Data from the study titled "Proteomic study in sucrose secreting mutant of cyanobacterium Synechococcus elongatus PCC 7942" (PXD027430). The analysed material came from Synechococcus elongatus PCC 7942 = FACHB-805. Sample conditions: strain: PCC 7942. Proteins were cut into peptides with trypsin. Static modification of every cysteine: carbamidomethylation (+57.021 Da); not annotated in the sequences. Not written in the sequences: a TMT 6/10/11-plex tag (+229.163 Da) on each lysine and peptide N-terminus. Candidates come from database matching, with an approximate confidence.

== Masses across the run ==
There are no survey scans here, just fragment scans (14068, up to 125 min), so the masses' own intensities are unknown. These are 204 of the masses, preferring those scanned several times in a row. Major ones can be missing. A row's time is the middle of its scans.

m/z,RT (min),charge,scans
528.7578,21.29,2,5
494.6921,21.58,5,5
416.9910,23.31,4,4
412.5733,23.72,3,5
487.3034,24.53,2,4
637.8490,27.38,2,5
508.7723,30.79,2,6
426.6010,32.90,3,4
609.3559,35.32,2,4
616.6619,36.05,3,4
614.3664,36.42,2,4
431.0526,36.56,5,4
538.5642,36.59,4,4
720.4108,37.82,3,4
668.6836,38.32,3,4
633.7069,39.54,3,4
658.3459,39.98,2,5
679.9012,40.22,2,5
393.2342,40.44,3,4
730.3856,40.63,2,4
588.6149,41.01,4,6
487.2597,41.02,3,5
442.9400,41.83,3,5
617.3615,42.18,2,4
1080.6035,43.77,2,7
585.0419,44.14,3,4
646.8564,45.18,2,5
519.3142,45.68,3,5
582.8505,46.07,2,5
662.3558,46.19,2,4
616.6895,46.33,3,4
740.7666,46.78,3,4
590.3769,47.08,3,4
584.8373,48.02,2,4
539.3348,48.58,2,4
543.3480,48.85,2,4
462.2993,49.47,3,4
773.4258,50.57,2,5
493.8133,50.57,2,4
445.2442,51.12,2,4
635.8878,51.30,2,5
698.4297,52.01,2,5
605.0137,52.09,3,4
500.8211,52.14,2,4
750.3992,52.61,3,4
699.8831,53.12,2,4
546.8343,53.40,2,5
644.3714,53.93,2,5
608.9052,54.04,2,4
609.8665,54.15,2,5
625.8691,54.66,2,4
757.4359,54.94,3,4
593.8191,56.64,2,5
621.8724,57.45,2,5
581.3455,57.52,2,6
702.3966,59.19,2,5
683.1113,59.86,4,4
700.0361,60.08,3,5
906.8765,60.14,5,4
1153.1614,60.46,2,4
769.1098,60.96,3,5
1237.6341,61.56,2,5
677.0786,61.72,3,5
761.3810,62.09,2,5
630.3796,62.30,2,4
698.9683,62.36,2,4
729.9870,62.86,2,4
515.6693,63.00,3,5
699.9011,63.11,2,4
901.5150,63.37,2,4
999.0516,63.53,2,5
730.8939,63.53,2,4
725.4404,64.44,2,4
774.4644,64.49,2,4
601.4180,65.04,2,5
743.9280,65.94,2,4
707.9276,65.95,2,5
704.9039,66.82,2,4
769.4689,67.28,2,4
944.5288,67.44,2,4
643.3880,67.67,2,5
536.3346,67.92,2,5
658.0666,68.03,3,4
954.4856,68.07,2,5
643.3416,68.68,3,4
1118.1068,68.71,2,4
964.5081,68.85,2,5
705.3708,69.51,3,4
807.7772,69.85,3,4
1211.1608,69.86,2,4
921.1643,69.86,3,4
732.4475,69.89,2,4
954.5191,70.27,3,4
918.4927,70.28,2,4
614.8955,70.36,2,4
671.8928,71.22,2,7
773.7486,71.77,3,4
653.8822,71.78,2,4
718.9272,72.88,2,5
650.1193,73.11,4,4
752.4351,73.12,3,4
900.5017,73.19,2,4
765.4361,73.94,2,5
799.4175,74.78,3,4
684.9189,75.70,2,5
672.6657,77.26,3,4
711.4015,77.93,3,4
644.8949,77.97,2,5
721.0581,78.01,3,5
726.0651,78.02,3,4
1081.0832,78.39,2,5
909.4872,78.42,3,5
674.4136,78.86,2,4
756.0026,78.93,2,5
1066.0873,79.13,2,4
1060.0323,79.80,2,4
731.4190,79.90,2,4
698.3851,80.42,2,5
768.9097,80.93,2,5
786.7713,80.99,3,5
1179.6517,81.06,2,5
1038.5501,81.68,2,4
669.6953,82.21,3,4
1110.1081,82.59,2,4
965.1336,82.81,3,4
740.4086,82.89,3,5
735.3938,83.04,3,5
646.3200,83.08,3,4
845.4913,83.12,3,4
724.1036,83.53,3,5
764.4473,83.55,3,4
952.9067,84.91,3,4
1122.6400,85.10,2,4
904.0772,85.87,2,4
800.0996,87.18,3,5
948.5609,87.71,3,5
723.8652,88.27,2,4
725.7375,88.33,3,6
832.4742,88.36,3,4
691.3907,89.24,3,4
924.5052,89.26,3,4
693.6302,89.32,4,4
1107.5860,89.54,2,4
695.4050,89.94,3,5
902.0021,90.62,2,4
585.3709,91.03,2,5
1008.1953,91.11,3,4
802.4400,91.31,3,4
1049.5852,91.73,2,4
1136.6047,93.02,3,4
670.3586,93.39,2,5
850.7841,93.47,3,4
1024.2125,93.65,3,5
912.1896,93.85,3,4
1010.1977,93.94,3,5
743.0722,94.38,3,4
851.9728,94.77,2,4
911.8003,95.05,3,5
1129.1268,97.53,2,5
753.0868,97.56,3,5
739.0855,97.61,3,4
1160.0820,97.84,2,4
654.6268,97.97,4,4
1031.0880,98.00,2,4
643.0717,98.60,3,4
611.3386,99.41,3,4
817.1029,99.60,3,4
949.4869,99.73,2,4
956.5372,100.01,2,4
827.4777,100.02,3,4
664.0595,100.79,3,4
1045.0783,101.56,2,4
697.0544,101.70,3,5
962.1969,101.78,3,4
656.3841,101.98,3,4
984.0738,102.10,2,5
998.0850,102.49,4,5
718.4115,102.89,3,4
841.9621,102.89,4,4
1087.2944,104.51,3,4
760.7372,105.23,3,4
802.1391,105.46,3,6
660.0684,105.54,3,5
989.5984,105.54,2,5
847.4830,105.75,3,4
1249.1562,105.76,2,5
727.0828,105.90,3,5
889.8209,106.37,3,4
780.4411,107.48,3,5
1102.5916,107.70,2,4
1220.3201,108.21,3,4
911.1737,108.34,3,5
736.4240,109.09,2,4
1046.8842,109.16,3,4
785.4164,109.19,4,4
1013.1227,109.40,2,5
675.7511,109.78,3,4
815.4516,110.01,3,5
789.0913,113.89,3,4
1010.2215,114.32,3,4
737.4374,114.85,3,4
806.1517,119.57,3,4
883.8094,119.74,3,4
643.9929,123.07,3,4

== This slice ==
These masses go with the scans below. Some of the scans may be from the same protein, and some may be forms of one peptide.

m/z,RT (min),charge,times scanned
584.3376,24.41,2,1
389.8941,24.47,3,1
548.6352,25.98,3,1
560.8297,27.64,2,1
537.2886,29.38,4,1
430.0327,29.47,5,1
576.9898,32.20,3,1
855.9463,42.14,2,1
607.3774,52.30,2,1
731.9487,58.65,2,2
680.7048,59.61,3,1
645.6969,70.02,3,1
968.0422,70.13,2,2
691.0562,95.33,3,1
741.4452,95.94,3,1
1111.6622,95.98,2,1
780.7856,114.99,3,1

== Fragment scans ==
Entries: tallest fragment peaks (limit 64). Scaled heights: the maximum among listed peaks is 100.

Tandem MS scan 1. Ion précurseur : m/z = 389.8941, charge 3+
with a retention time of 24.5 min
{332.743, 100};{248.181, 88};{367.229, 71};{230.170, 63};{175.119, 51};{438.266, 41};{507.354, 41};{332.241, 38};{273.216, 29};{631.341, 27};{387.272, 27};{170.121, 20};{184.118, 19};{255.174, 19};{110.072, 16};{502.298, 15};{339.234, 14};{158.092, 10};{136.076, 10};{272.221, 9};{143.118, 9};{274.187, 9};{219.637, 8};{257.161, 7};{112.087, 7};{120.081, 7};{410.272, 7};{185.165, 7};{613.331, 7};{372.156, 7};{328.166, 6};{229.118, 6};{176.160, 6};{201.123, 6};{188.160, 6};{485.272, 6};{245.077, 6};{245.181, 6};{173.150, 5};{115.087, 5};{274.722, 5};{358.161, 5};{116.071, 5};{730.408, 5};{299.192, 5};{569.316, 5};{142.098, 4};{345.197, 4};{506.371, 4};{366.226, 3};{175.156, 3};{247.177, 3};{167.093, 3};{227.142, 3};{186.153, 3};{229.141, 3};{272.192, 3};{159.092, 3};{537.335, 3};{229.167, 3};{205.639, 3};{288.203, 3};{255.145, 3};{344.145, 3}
Best candidate: HAVEDLVR - 0.99
Fragment annotation:
  110.072 immonium H
  112.087 immonium R-NH3
  158.092 y1-NH3
  175.119 y1
  184.118 b1++
  219.637 b2++
  230.170 cleaved tag
  257.161 y2-NH3
  274.187 y2
  339.234 a1
  344.145 int VED
  358.161 int EDL
  367.229 b1
  387.272 y3
  410.272 a2
  438.266 b2
  485.272 y4-NH3
  502.298 y4
  537.335 b3
  613.331 y5-H2O
  631.341 y5
  730.408 y6

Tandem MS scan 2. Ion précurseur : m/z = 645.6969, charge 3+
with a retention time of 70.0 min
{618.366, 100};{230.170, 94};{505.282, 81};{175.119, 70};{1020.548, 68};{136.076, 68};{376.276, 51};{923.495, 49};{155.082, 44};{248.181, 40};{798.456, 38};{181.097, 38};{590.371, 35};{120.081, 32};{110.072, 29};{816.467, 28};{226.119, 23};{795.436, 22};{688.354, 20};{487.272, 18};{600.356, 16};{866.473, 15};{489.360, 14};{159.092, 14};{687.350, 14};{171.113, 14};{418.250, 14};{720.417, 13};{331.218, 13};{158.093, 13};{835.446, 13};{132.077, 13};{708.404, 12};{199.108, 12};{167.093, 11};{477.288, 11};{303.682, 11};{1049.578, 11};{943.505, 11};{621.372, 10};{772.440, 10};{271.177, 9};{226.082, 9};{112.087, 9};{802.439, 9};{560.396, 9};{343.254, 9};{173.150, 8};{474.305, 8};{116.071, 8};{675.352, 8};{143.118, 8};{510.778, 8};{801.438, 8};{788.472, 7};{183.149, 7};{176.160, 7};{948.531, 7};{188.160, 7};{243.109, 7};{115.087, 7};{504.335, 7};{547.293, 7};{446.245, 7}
Best candidate: TSSIPTVPGASSFSVLR - 0.99
Fragment annotation:
  112.087 immonium R-NH3
  120.081 immonium F
  155.082 int PG
  158.093 y1-NH3
  171.113 int PT-CO
  175.119 y1
  181.097 int PT-H2O
  199.108 int PT
  226.119 int PGA
  230.170 cleaved tag
  271.177 y2-NH3
  331.218 b1
  418.250 b2
  474.305 y4
  477.288 a3
  487.272 b3-H2O
  505.282 b3
  510.778 y10++
  590.371 a4
  600.356 b4-H2O
  618.366 b4
  621.372 y5
  708.404 y6
  788.472 a6
  795.436 y7
  798.456 b6-H2O
  816.467 b6
  866.473 y8
  923.495 y9
  1020.548 y10

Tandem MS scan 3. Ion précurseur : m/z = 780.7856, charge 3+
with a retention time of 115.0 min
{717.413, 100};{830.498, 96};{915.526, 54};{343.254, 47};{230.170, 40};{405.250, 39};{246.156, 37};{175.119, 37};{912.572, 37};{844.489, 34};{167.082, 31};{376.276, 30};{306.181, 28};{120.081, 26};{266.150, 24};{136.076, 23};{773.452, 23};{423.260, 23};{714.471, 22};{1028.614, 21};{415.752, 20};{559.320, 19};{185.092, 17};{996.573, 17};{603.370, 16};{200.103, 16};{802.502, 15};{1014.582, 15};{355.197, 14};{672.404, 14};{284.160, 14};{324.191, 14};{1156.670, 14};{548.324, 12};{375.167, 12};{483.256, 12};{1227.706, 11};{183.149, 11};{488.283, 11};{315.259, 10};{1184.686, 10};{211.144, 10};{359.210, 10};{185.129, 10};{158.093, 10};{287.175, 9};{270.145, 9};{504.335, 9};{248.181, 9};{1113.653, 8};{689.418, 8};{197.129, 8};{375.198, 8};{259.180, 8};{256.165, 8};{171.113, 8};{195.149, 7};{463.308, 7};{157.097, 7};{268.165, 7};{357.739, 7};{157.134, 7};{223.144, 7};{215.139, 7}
Best candidate: LPYNLPSVAQLAATLALEAR - 0.99
Fragment annotation:
  136.076 immonium Y
  157.097 int PS-CO
  157.134 int LA-CO
  158.093 y1-NH3
  167.082 int PS-H2O
  171.113 int VA
  175.119 y1
  183.149 int LP-CO
  185.092 int PS
  185.129 int LA
  197.129 int TL-H2O
  200.103 int AQ
  211.144 int LP
  215.139 int TL
  230.170 cleaved tag
  246.156 y2
  256.165 int LAA
  266.150 int PSV-H2O
  284.160 int PSV
  315.259 a1
  343.254 b1
  355.197 int PSVA
  375.167 int PYN
  375.198 y3
  483.256 int PSVAQ
  488.283 y4
  559.320 y5
  603.370 b3
  672.404 y6
  689.418 a4
  717.413 b4
  773.452 y7
  802.502 a5
  830.498 b5
  844.489 y8
  915.526 y9
  996.573 b7-H2O
  1014.582 b7
  1028.614 y10
  1113.653 b8
  1156.670 y11
  1184.686 b9
  1227.706 y12

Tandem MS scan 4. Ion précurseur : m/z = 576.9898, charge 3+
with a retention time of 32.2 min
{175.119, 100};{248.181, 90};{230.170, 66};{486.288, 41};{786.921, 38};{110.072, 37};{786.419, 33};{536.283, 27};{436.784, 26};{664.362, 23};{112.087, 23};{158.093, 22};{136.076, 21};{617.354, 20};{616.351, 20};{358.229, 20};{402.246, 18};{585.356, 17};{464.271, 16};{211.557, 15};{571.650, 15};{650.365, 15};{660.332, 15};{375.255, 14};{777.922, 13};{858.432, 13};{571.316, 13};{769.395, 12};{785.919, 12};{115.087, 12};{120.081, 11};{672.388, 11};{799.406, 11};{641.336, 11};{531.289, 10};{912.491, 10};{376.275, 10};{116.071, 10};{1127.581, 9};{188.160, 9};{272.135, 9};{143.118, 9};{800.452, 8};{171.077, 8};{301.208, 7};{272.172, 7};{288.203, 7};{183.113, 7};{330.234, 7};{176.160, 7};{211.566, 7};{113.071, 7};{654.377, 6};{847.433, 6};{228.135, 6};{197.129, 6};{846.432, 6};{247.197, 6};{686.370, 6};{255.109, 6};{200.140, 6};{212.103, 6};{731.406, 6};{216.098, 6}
Best candidate: QQVSQLREELNR - 0.99
Fragment annotation:
  112.087 immonium R-NH3
  158.093 y1-NH3
  175.119 y1
  230.170 cleaved tag
  272.135 y2-NH3
  330.234 a1
  358.229 b1
  402.246 y3
  486.288 b2
  531.289 y4
  571.316 precursor-NH3+++
  571.650 precursor-NH3+++ isotope
  585.356 b3
  654.377 b4-H2O
  660.332 y5
  664.362 b9++
  672.388 b4
  686.370 y11++
  777.922 b11++
  799.406 y6-NH3
  800.452 b5
  912.491 y7-NH3
  1127.581 y9-NH3

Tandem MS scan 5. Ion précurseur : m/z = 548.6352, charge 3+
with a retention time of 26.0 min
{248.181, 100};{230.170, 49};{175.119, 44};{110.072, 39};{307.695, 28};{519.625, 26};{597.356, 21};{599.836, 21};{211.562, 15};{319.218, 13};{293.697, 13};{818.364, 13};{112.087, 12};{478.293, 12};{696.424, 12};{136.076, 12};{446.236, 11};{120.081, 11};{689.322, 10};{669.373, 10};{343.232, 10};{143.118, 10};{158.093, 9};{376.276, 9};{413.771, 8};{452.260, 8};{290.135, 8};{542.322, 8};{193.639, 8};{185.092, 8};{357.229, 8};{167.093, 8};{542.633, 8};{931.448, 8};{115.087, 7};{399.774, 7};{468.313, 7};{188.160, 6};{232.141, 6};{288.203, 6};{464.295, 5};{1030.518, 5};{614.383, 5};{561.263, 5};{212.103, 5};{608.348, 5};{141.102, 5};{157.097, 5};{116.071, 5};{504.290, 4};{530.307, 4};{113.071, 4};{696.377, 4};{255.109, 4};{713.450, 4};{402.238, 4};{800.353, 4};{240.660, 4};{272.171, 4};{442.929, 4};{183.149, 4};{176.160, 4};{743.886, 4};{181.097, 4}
Best candidate: RVEVLEQDRPSS - 0.99
Fragment annotation:
  112.087 immonium R-NH3
  193.639 b1++
  230.170 cleaved tag
  290.135 y3
  307.695 b3++
  357.229 b4++
  413.771 b5++
  446.236 y4
  468.313 b2-NH3
  478.293 b6++
  542.322 b7++
  542.633 precursor-H2O+++
  561.263 y5
  597.356 b3-NH3
  599.836 b8++
  614.383 b3
  669.373 b9-NH3++
  689.322 y6
  696.424 b4-NH3
  713.450 b4
  800.353 y7-H2O
  818.364 y7
  931.448 y8
  1030.518 y9

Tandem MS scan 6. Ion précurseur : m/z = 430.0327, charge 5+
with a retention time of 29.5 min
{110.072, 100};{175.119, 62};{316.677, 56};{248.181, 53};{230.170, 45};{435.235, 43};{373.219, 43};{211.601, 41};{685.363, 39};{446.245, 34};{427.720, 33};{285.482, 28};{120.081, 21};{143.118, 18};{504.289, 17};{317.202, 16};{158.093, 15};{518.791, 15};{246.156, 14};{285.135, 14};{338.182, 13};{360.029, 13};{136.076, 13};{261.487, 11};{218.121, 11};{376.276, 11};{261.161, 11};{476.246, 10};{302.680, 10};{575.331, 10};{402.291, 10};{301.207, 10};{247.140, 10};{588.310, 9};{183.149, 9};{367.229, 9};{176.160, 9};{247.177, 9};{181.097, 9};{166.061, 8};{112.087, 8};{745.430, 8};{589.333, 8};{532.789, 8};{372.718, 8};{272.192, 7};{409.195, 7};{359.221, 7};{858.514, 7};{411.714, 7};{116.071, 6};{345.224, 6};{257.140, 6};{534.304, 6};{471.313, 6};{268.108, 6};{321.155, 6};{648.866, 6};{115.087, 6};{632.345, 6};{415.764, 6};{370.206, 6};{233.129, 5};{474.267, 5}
Best candidate: TDHRDPLLFHPNEVAR - 0.99
Fragment annotation:
  110.072 immonium H
  112.087 immonium R-NH3
  120.081 immonium F
  158.093 y1-NH3
  175.119 y1
  230.170 cleaved tag
  246.156 y2
  247.140 b4+++
  285.482 b5+++
  345.224 y3
  370.206 b4++
  409.195 int DHR
  411.714 y7++
  427.720 b5++
  446.245 b2
  474.267 y4
  476.246 b6++
  532.789 b7++
  588.310 y5
  589.333 b8++
  685.363 y6
Probably co-isolated: HHQLLPTEVPYR (4+, m/z 430.49): y2 338.182, y3 435.235, b2 504.289, y4 534.304, b3 632.345, b4 745.430, b5 858.514

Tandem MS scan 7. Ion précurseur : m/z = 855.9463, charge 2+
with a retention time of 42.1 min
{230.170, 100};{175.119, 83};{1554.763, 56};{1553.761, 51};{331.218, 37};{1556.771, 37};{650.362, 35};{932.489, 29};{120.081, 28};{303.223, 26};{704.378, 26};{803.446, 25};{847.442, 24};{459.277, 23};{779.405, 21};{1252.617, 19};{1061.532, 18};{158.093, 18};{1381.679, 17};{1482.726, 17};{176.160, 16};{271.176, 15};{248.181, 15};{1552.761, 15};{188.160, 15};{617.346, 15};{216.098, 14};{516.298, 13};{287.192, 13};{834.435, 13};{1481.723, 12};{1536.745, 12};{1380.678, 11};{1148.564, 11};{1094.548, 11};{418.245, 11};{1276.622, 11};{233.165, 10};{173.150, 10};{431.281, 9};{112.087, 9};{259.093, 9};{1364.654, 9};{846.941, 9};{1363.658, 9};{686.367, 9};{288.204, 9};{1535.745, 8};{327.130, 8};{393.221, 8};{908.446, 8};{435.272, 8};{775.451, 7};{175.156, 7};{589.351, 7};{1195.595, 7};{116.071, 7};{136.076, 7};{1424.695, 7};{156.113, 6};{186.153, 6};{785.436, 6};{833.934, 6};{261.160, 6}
Best candidate: TQGTSVEESQFLR - 0.99
Fragment annotation:
  112.087 immonium R-NH3
  120.081 immonium F
  158.093 y1-NH3
  175.119 y1
  216.098 int SQ
  230.170 cleaved tag
  233.165 int FL-CO
  259.093 int EE
  261.160 int FL
  271.176 y2-NH3
  288.204 y2
  303.223 a1
  331.218 b1
  418.245 y3-NH3
  431.281 a2
  435.272 y3
  459.277 b2
  516.298 b3
  589.351 a4
  617.346 b4
  650.362 y5
  686.367 b5-H2O
  704.378 b5
  775.451 a6
  779.405 y6
  785.436 b6-H2O
  803.446 b6
  846.941 precursor-H2O++
  847.442 precursor-NH3++
  908.446 y7
  932.489 b7
  1061.532 b8
  1094.548 y9
  1148.564 b9
  1195.595 y10
  1252.617 y11
  1276.622 b10
  1363.658 y12-NH3
  1364.654 y12-NH3 isotope
  1380.678 y12
  1381.679 y12 isotope

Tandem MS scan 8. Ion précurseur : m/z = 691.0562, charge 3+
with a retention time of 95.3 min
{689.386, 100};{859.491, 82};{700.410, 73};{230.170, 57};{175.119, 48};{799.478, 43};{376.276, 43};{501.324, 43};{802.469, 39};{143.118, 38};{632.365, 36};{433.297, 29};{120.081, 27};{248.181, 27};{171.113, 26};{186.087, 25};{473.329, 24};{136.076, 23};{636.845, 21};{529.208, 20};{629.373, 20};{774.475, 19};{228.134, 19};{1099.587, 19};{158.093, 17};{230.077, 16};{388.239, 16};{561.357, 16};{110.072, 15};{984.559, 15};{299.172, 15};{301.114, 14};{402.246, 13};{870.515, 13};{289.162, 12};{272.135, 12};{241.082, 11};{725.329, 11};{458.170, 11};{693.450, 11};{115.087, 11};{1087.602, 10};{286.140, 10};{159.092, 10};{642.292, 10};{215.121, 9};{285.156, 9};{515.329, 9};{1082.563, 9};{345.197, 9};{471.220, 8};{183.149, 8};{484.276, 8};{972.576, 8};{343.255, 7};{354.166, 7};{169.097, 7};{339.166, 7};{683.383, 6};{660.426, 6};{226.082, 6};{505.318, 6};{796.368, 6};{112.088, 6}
Best candidate: GTLMGLGIDNAVANLLNR - 0.99
Fragment annotation:
  112.088 immonium R-NH3
  143.118 int GL-CO
  158.093 y1-NH3
  171.113 int GL
  175.119 y1
  186.087 int NA
  228.134 int NL
  230.077 int DN
  230.170 cleaved tag
  272.135 y2-NH3
  285.156 int NAV
  286.140 int GID
  289.162 y2
  299.172 int ANL
  301.114 int DNA
  388.239 b2
  402.246 y3
  473.329 a3
  501.324 b3
  515.329 y4
  629.373 y5
  632.365 b4
  683.383 y6-NH3
  689.386 b5
  700.410 y6
  774.475 a6
  799.478 y7
  802.469 b6
  859.491 b7
  870.515 y8
  972.576 b8
  984.559 y9
  1082.563 y10-NH3
  1087.602 b9
  1099.587 y10

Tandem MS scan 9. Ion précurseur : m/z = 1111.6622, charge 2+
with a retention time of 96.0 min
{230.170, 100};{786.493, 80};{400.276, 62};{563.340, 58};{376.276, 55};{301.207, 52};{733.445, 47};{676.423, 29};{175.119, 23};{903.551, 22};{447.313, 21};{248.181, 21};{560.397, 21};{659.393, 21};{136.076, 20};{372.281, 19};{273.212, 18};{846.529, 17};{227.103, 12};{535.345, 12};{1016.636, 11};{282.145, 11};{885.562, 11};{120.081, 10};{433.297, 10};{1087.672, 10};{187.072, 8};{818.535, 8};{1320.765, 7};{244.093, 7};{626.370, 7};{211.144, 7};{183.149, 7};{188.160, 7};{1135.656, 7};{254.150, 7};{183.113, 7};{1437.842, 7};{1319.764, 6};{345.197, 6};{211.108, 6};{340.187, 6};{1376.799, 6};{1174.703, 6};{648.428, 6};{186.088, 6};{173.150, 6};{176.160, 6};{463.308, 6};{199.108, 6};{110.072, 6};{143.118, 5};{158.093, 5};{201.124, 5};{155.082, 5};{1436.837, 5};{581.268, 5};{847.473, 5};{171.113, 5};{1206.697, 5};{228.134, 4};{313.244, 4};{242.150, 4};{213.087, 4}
Best candidate: AVYLGIGLASYVPELAK - 0.99
Fragment annotation:
  136.076 immonium Y
  143.118 int LG-CO
  171.113 int LG
  199.108 int PE-CO
  227.103 int PE
  228.134 int GIG
  230.170 cleaved tag
  242.150 int GLA
  273.212 a1
  301.207 b1
  340.187 int PEL
  372.281 a2
  376.276 y1
  400.276 b2
  447.313 y2
  535.345 a3
  560.397 y3
  563.340 b3
  648.428 a4
  676.423 b4
  733.445 b5
  786.493 y5
  818.535 a6
  846.529 b6
  885.562 y6
  903.551 b7
  1016.636 b8
  1087.672 b9
  1135.656 y8
  1174.703 b10
  1206.697 y9
  1376.799 y11
  1436.837 b12
  1437.842 b12 isotope

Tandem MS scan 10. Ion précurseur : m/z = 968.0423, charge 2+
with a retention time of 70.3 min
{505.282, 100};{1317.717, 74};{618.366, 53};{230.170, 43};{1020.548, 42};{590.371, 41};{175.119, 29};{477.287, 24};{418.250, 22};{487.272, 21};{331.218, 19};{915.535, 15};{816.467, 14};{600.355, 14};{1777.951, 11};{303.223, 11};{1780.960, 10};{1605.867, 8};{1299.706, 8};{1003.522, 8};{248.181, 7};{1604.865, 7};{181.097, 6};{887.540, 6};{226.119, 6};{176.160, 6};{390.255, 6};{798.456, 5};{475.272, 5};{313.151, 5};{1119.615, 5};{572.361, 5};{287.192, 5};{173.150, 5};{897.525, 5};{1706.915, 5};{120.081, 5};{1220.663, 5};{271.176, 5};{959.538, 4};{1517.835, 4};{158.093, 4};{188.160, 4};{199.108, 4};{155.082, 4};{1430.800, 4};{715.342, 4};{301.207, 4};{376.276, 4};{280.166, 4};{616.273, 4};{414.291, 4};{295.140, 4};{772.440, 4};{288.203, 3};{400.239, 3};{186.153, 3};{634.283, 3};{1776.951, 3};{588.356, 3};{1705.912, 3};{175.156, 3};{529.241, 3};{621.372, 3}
The same neutral mass as scan 2, at another charge and at about the same time. Shared peaks include that scan's b1, b2, b3, b4, b6, y1, y5 and y10.
Best candidate: TSSIPTVPGASSFSVLR - 0.99
Fragment annotation:
  120.081 immonium F
  155.082 int PG
  158.093 y1-NH3
  175.119 y1
  181.097 int PT-H2O
  199.108 int PT
  226.119 int PGA
  230.170 cleaved tag
  271.176 y2-NH3
  288.203 y2
  303.223 a1
  313.151 int PGAS
  331.218 b1
  390.255 a2
  400.239 b2-H2O
  418.250 b2
  477.287 a3
  487.272 b3-H2O
  505.282 b3
  590.371 a4
  600.355 b4-H2O
  618.366 b4
  621.372 y5
  798.456 b6-H2O
  816.467 b6
  887.540 a7
  897.525 b7-H2O
  915.535 b7
  1003.522 y10-NH3
  1020.548 y10
  1119.615 y11
  1220.663 y12
  1299.706 y13-H2O
  1317.717 y13
  1430.800 y14
  1517.835 y15
  1604.865 y16
  1605.867 y16 isotope

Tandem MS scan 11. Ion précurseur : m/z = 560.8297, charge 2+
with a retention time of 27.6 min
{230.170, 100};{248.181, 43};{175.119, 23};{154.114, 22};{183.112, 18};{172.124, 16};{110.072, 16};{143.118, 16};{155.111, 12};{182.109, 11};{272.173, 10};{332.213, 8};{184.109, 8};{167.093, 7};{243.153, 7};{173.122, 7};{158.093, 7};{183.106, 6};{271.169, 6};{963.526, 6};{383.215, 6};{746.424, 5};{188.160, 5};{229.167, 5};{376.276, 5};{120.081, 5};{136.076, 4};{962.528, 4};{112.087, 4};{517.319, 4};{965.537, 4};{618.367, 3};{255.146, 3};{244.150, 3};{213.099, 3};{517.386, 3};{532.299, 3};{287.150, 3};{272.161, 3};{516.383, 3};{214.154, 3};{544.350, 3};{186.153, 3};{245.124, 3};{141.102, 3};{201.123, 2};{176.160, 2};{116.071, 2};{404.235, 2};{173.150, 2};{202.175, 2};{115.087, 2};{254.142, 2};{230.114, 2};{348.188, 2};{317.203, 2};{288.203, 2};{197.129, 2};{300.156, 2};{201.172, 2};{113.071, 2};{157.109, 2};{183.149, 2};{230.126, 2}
Best candidate: SSITQLSR - 0.90
Fragment annotation:
  112.087 immonium R-NH3
  157.109 y1-H2O
  158.093 y1-NH3
  175.119 y1
  230.170 cleaved tag
  245.124 y2-NH3
  317.203 b1
  404.235 b2
  517.319 b3
  618.367 b4
  746.424 b5

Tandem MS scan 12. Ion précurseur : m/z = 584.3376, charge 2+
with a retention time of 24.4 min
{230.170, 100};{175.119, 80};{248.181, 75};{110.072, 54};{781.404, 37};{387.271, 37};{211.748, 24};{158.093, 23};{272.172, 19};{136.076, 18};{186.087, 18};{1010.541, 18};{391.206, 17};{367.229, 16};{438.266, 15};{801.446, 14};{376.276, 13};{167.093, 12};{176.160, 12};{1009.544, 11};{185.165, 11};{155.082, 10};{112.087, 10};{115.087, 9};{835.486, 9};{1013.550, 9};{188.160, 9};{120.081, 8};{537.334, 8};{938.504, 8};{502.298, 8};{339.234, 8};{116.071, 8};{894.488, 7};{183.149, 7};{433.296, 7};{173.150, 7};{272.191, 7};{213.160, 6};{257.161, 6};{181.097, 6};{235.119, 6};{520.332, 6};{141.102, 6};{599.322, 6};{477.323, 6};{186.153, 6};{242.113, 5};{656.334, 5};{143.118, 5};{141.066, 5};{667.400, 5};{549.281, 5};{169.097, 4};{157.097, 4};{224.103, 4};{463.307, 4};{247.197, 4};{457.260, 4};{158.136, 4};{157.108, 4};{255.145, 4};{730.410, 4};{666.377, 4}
Same neutral mass as scan 1, at another charge and at about the same time. The peaks in common include that scan's b1, b2, b3, y1, y3, y4 and y6.
Best candidate: HAVEDLVR - 0.99
Fragment annotation:
  110.072 immonium H
  112.087 immonium R-NH3
  157.108 y1-H2O
  158.093 y1-NH3
  175.119 y1
  230.170 cleaved tag
  257.161 y2-NH3
  339.234 a1
  367.229 b1
  387.271 y3
  391.206 b5++
  438.266 b2
  502.298 y4
  537.334 b3
  666.377 b4
  730.410 y6
  781.404 b5
  801.446 y7
  894.488 b6

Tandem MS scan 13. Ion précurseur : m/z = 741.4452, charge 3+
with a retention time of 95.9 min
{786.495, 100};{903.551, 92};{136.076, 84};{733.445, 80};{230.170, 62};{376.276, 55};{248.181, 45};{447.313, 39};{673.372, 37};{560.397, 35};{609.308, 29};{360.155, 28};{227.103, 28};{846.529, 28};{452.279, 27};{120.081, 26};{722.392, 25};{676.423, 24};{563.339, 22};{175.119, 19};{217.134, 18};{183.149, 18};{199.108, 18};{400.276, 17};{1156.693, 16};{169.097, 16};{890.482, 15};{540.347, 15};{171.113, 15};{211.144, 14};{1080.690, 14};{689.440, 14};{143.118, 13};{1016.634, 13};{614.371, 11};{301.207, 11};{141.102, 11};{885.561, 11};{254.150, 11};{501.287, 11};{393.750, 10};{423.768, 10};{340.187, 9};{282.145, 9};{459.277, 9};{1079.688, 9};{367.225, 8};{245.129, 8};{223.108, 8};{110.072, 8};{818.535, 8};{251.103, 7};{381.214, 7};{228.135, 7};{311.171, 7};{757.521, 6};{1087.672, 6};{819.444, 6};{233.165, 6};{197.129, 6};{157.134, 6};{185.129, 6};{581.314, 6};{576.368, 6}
The same neutral mass as scan 9, in a different charge state and at about the same time. The peaks in common include scan 9's b7, b8, b9, y1, y2, y3, y5 and y6.
Best candidate: AVYLGIGLASYVPELAK - 0.99
Fragment annotation:
  136.076 immonium Y
  143.118 int LG-CO
  157.134 int LA-CO
  171.113 int LG
  185.129 int LA
  197.129 int VP
  199.108 int PE-CO
  223.108 int SY-CO
  227.103 int PE
  228.135 int GIG
  230.170 cleaved tag
  251.103 int SY
  301.207 b1
  340.187 int PEL
  376.276 y1
  393.750 y5++
  400.276 b2
  447.313 y2
  560.397 y3
  563.339 b3
  676.423 b4
  689.440 y4
  733.445 b5
  786.495 y5
  818.535 a6
  846.529 b6
  885.561 y6
  903.551 b7
  1016.634 b8
  1087.672 b9
  1156.693 b10-H2O

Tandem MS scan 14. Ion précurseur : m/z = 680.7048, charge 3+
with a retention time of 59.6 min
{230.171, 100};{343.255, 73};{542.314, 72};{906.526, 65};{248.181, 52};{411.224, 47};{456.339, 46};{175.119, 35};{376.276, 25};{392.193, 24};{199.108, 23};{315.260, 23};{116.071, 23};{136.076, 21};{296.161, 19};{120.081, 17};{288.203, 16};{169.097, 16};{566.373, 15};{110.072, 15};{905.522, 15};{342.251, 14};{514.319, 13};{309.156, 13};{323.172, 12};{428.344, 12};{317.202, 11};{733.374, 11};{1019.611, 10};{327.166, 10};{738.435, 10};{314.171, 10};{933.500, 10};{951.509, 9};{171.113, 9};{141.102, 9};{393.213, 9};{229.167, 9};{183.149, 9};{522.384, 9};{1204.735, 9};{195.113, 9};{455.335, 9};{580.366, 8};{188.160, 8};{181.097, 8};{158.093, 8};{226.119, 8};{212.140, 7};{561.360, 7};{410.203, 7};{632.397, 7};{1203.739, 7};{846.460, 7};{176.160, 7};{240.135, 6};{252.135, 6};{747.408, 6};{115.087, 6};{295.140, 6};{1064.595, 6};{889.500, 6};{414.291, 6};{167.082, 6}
Best candidate: SPQPPQSIPTQPAAPPTP - 0.90
Fragment annotation:
  116.071 y1
  199.108 y2-H2O
  230.171 cleaved tag
  240.135 int PAA
  296.161 y3-H2O
  309.156 int PTQ-H2O
  314.171 y3
  317.202 b1
  323.172 int PQP
  327.166 int PTQ
  393.213 y4-H2O
  410.203 int PPQS
  411.224 y4
  514.319 a3
  542.314 b3
  846.460 b6-H2O
  933.500 b7-H2O
  951.509 b7
  1064.595 b8
Probably co-isolated: LIPAGTGFK (2+, m/z 681.43): y1 376.276, b2 456.339, y3 580.366, y5 738.435, y7 906.526, y8 1019.611

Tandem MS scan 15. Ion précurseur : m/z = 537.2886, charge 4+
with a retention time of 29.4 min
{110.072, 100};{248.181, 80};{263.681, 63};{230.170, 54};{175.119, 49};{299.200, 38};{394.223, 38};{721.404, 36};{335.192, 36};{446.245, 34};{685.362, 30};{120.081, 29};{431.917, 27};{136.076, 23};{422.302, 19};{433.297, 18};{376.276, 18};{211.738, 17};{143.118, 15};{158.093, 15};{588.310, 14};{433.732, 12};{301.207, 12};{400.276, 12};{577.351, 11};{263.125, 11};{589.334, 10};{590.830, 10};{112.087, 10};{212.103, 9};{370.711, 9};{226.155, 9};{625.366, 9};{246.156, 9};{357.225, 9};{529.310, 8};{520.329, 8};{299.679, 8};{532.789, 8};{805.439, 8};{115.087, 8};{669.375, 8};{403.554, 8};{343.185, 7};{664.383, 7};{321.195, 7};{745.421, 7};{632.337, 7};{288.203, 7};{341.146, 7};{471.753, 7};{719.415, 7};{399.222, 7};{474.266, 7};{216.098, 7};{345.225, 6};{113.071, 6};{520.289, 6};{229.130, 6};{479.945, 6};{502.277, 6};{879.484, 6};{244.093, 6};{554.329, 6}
Same neutral mass as scan 6, in a different charge state and at about the same time. Shared peaks include that scan's b7++, b8++, y1, y2, y3, y4, y5 and y6.
Best candidate: TDHRDPLLFHPNEVAR - 0.99
Fragment annotation:
  110.072 immonium H
  112.087 immonium R-NH3
  120.081 immonium F
  158.093 y1-NH3
  175.119 y1
  229.130 y2-NH3
  230.170 cleaved tag
  246.156 y2
  341.146 int PNE
  343.185 y6++
  345.225 y3
  399.222 y10+++
  446.245 b2
  474.266 y4
  532.789 b7++
  588.310 y5
  589.334 b8++
  685.362 y6

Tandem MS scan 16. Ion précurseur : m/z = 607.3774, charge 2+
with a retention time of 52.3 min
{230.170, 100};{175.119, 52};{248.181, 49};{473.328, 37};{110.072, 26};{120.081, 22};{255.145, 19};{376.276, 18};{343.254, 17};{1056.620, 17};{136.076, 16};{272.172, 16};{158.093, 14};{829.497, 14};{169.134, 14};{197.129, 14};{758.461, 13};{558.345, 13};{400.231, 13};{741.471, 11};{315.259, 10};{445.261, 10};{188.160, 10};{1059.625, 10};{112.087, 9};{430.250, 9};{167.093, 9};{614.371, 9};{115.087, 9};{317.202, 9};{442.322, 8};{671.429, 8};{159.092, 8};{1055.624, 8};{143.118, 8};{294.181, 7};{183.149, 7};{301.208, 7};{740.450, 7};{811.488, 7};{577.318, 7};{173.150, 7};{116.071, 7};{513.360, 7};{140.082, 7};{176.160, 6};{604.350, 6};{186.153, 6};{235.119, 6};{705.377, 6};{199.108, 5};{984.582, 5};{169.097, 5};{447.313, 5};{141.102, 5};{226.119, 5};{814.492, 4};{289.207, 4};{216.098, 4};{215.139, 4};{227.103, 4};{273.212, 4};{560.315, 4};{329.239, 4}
Best candidate: SQLLSAIPR - 0.99
Fragment annotation:
  112.087 immonium R-NH3
  158.093 y1-NH3
  175.119 y1
  230.170 cleaved tag
  255.145 y2-NH3
  272.172 y2
  289.207 a1
  317.202 b1
  445.261 b2
  558.345 b3
  671.429 b4
  740.450 b5-H2O
  758.461 b5
  811.488 b6-H2O
  829.497 b6

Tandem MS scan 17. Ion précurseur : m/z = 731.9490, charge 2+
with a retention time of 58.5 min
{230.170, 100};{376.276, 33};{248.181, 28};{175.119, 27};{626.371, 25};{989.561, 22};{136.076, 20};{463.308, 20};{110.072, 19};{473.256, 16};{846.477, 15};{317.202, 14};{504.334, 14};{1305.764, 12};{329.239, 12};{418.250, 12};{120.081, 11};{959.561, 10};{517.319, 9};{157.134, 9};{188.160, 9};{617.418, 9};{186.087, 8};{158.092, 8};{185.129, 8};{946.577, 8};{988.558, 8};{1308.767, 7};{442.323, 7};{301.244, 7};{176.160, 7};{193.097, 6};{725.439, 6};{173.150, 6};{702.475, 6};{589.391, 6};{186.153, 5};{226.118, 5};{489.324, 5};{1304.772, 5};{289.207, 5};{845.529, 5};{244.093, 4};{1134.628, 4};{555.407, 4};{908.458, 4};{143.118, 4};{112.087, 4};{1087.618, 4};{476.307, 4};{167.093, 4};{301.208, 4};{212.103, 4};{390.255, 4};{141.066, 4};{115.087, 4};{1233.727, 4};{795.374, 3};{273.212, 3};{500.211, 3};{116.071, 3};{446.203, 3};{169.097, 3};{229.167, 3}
Best candidate: STVTDLLQK - 0.99
Fragment annotation:
  230.170 cleaved tag
  289.207 a1
  317.202 b1
  376.276 y1
  390.255 a2
  418.250 b2
  489.324 a3
  504.334 y2
  517.319 b3
  617.418 y3
  845.529 y5
  846.477 b6
  946.577 y6
  959.561 b7
  1087.618 b8

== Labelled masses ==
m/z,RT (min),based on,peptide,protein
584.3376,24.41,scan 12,HAVEDLVR,Uncharacterized protein (Q31KK9)
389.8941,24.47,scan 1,HAVEDLVR,Uncharacterized protein (Q31KK9)
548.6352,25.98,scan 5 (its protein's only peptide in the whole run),RVEVLEQDRPSS,lpxD (rests on one peptide)
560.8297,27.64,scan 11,SSITQLSR,ADP-ribosylglycohydrolase-like (Q31MX7)
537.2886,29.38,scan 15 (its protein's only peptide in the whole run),TDHRDPLLFHPNEVAR,Resolvase (Q31KT7) (rests on one peptide)
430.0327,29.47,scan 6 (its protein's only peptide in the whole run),TDHRDPLLFHPNEVAR,Resolvase (Q31KT7) (rests on one peptide)
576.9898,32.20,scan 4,QQVSQLREELNR,Uncharacterized protein (Q31KK9)
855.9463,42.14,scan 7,TQGTSVEESQFLR,Uncharacterized protein (Q8GIS8)
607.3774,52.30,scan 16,SQLLSAIPR,hisC
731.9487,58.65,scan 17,STVTDLLQK,Uncharacterized protein (Q31KK9)
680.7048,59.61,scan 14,SPQPPQSIPTQPAAPPTP,Type 2 NADH dehydrogenase (Q31RT9)
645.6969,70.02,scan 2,TSSIPTVPGASSFSVLR,Uncharacterized protein (Q8GIS8)
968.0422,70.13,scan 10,TSSIPTVPGASSFSVLR,Uncharacterized protein (Q8GIS8)
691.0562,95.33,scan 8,GTLMGLGIDNAVANLLNR,Type 2 NADH dehydrogenase (Q31RT9)
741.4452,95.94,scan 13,AVYLGIGLASYVPELAK,Uncharacterized protein (Q31KK9)
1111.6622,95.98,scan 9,AVYLGIGLASYVPELAK,Uncharacterized protein (Q31KK9)
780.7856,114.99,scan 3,LPYNLPSVAQLAATLALEAR,hisC

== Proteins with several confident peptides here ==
- Scans 1, 4, 9, 12, 13 and 17: 4 peptides of Uncharacterized protein (Synpcc7942_2380, Q31KK9). These scans cover residues 2-27, 58-65 and 125-136 of its 142 residues.
- Scans 2, 7 and 10: 2 peptides of Uncharacterized protein (SEA0044, Q8GIS8). These scans cover residues 60-72 and 151-167 of its 197 residues.
- Scans 3 and 16: 2 peptides of Histidinol-phosphate aminotransferase (hisC, Q31PF9). These scans cover residues 257-285 of its 373 residues.
- Scans 8 and 14: 2 peptides of Type 2 NADH dehydrogenase (Synpcc7942_0198, Q31RT9). These scans cover residues 359-376 and 461-478 of its 478 residues.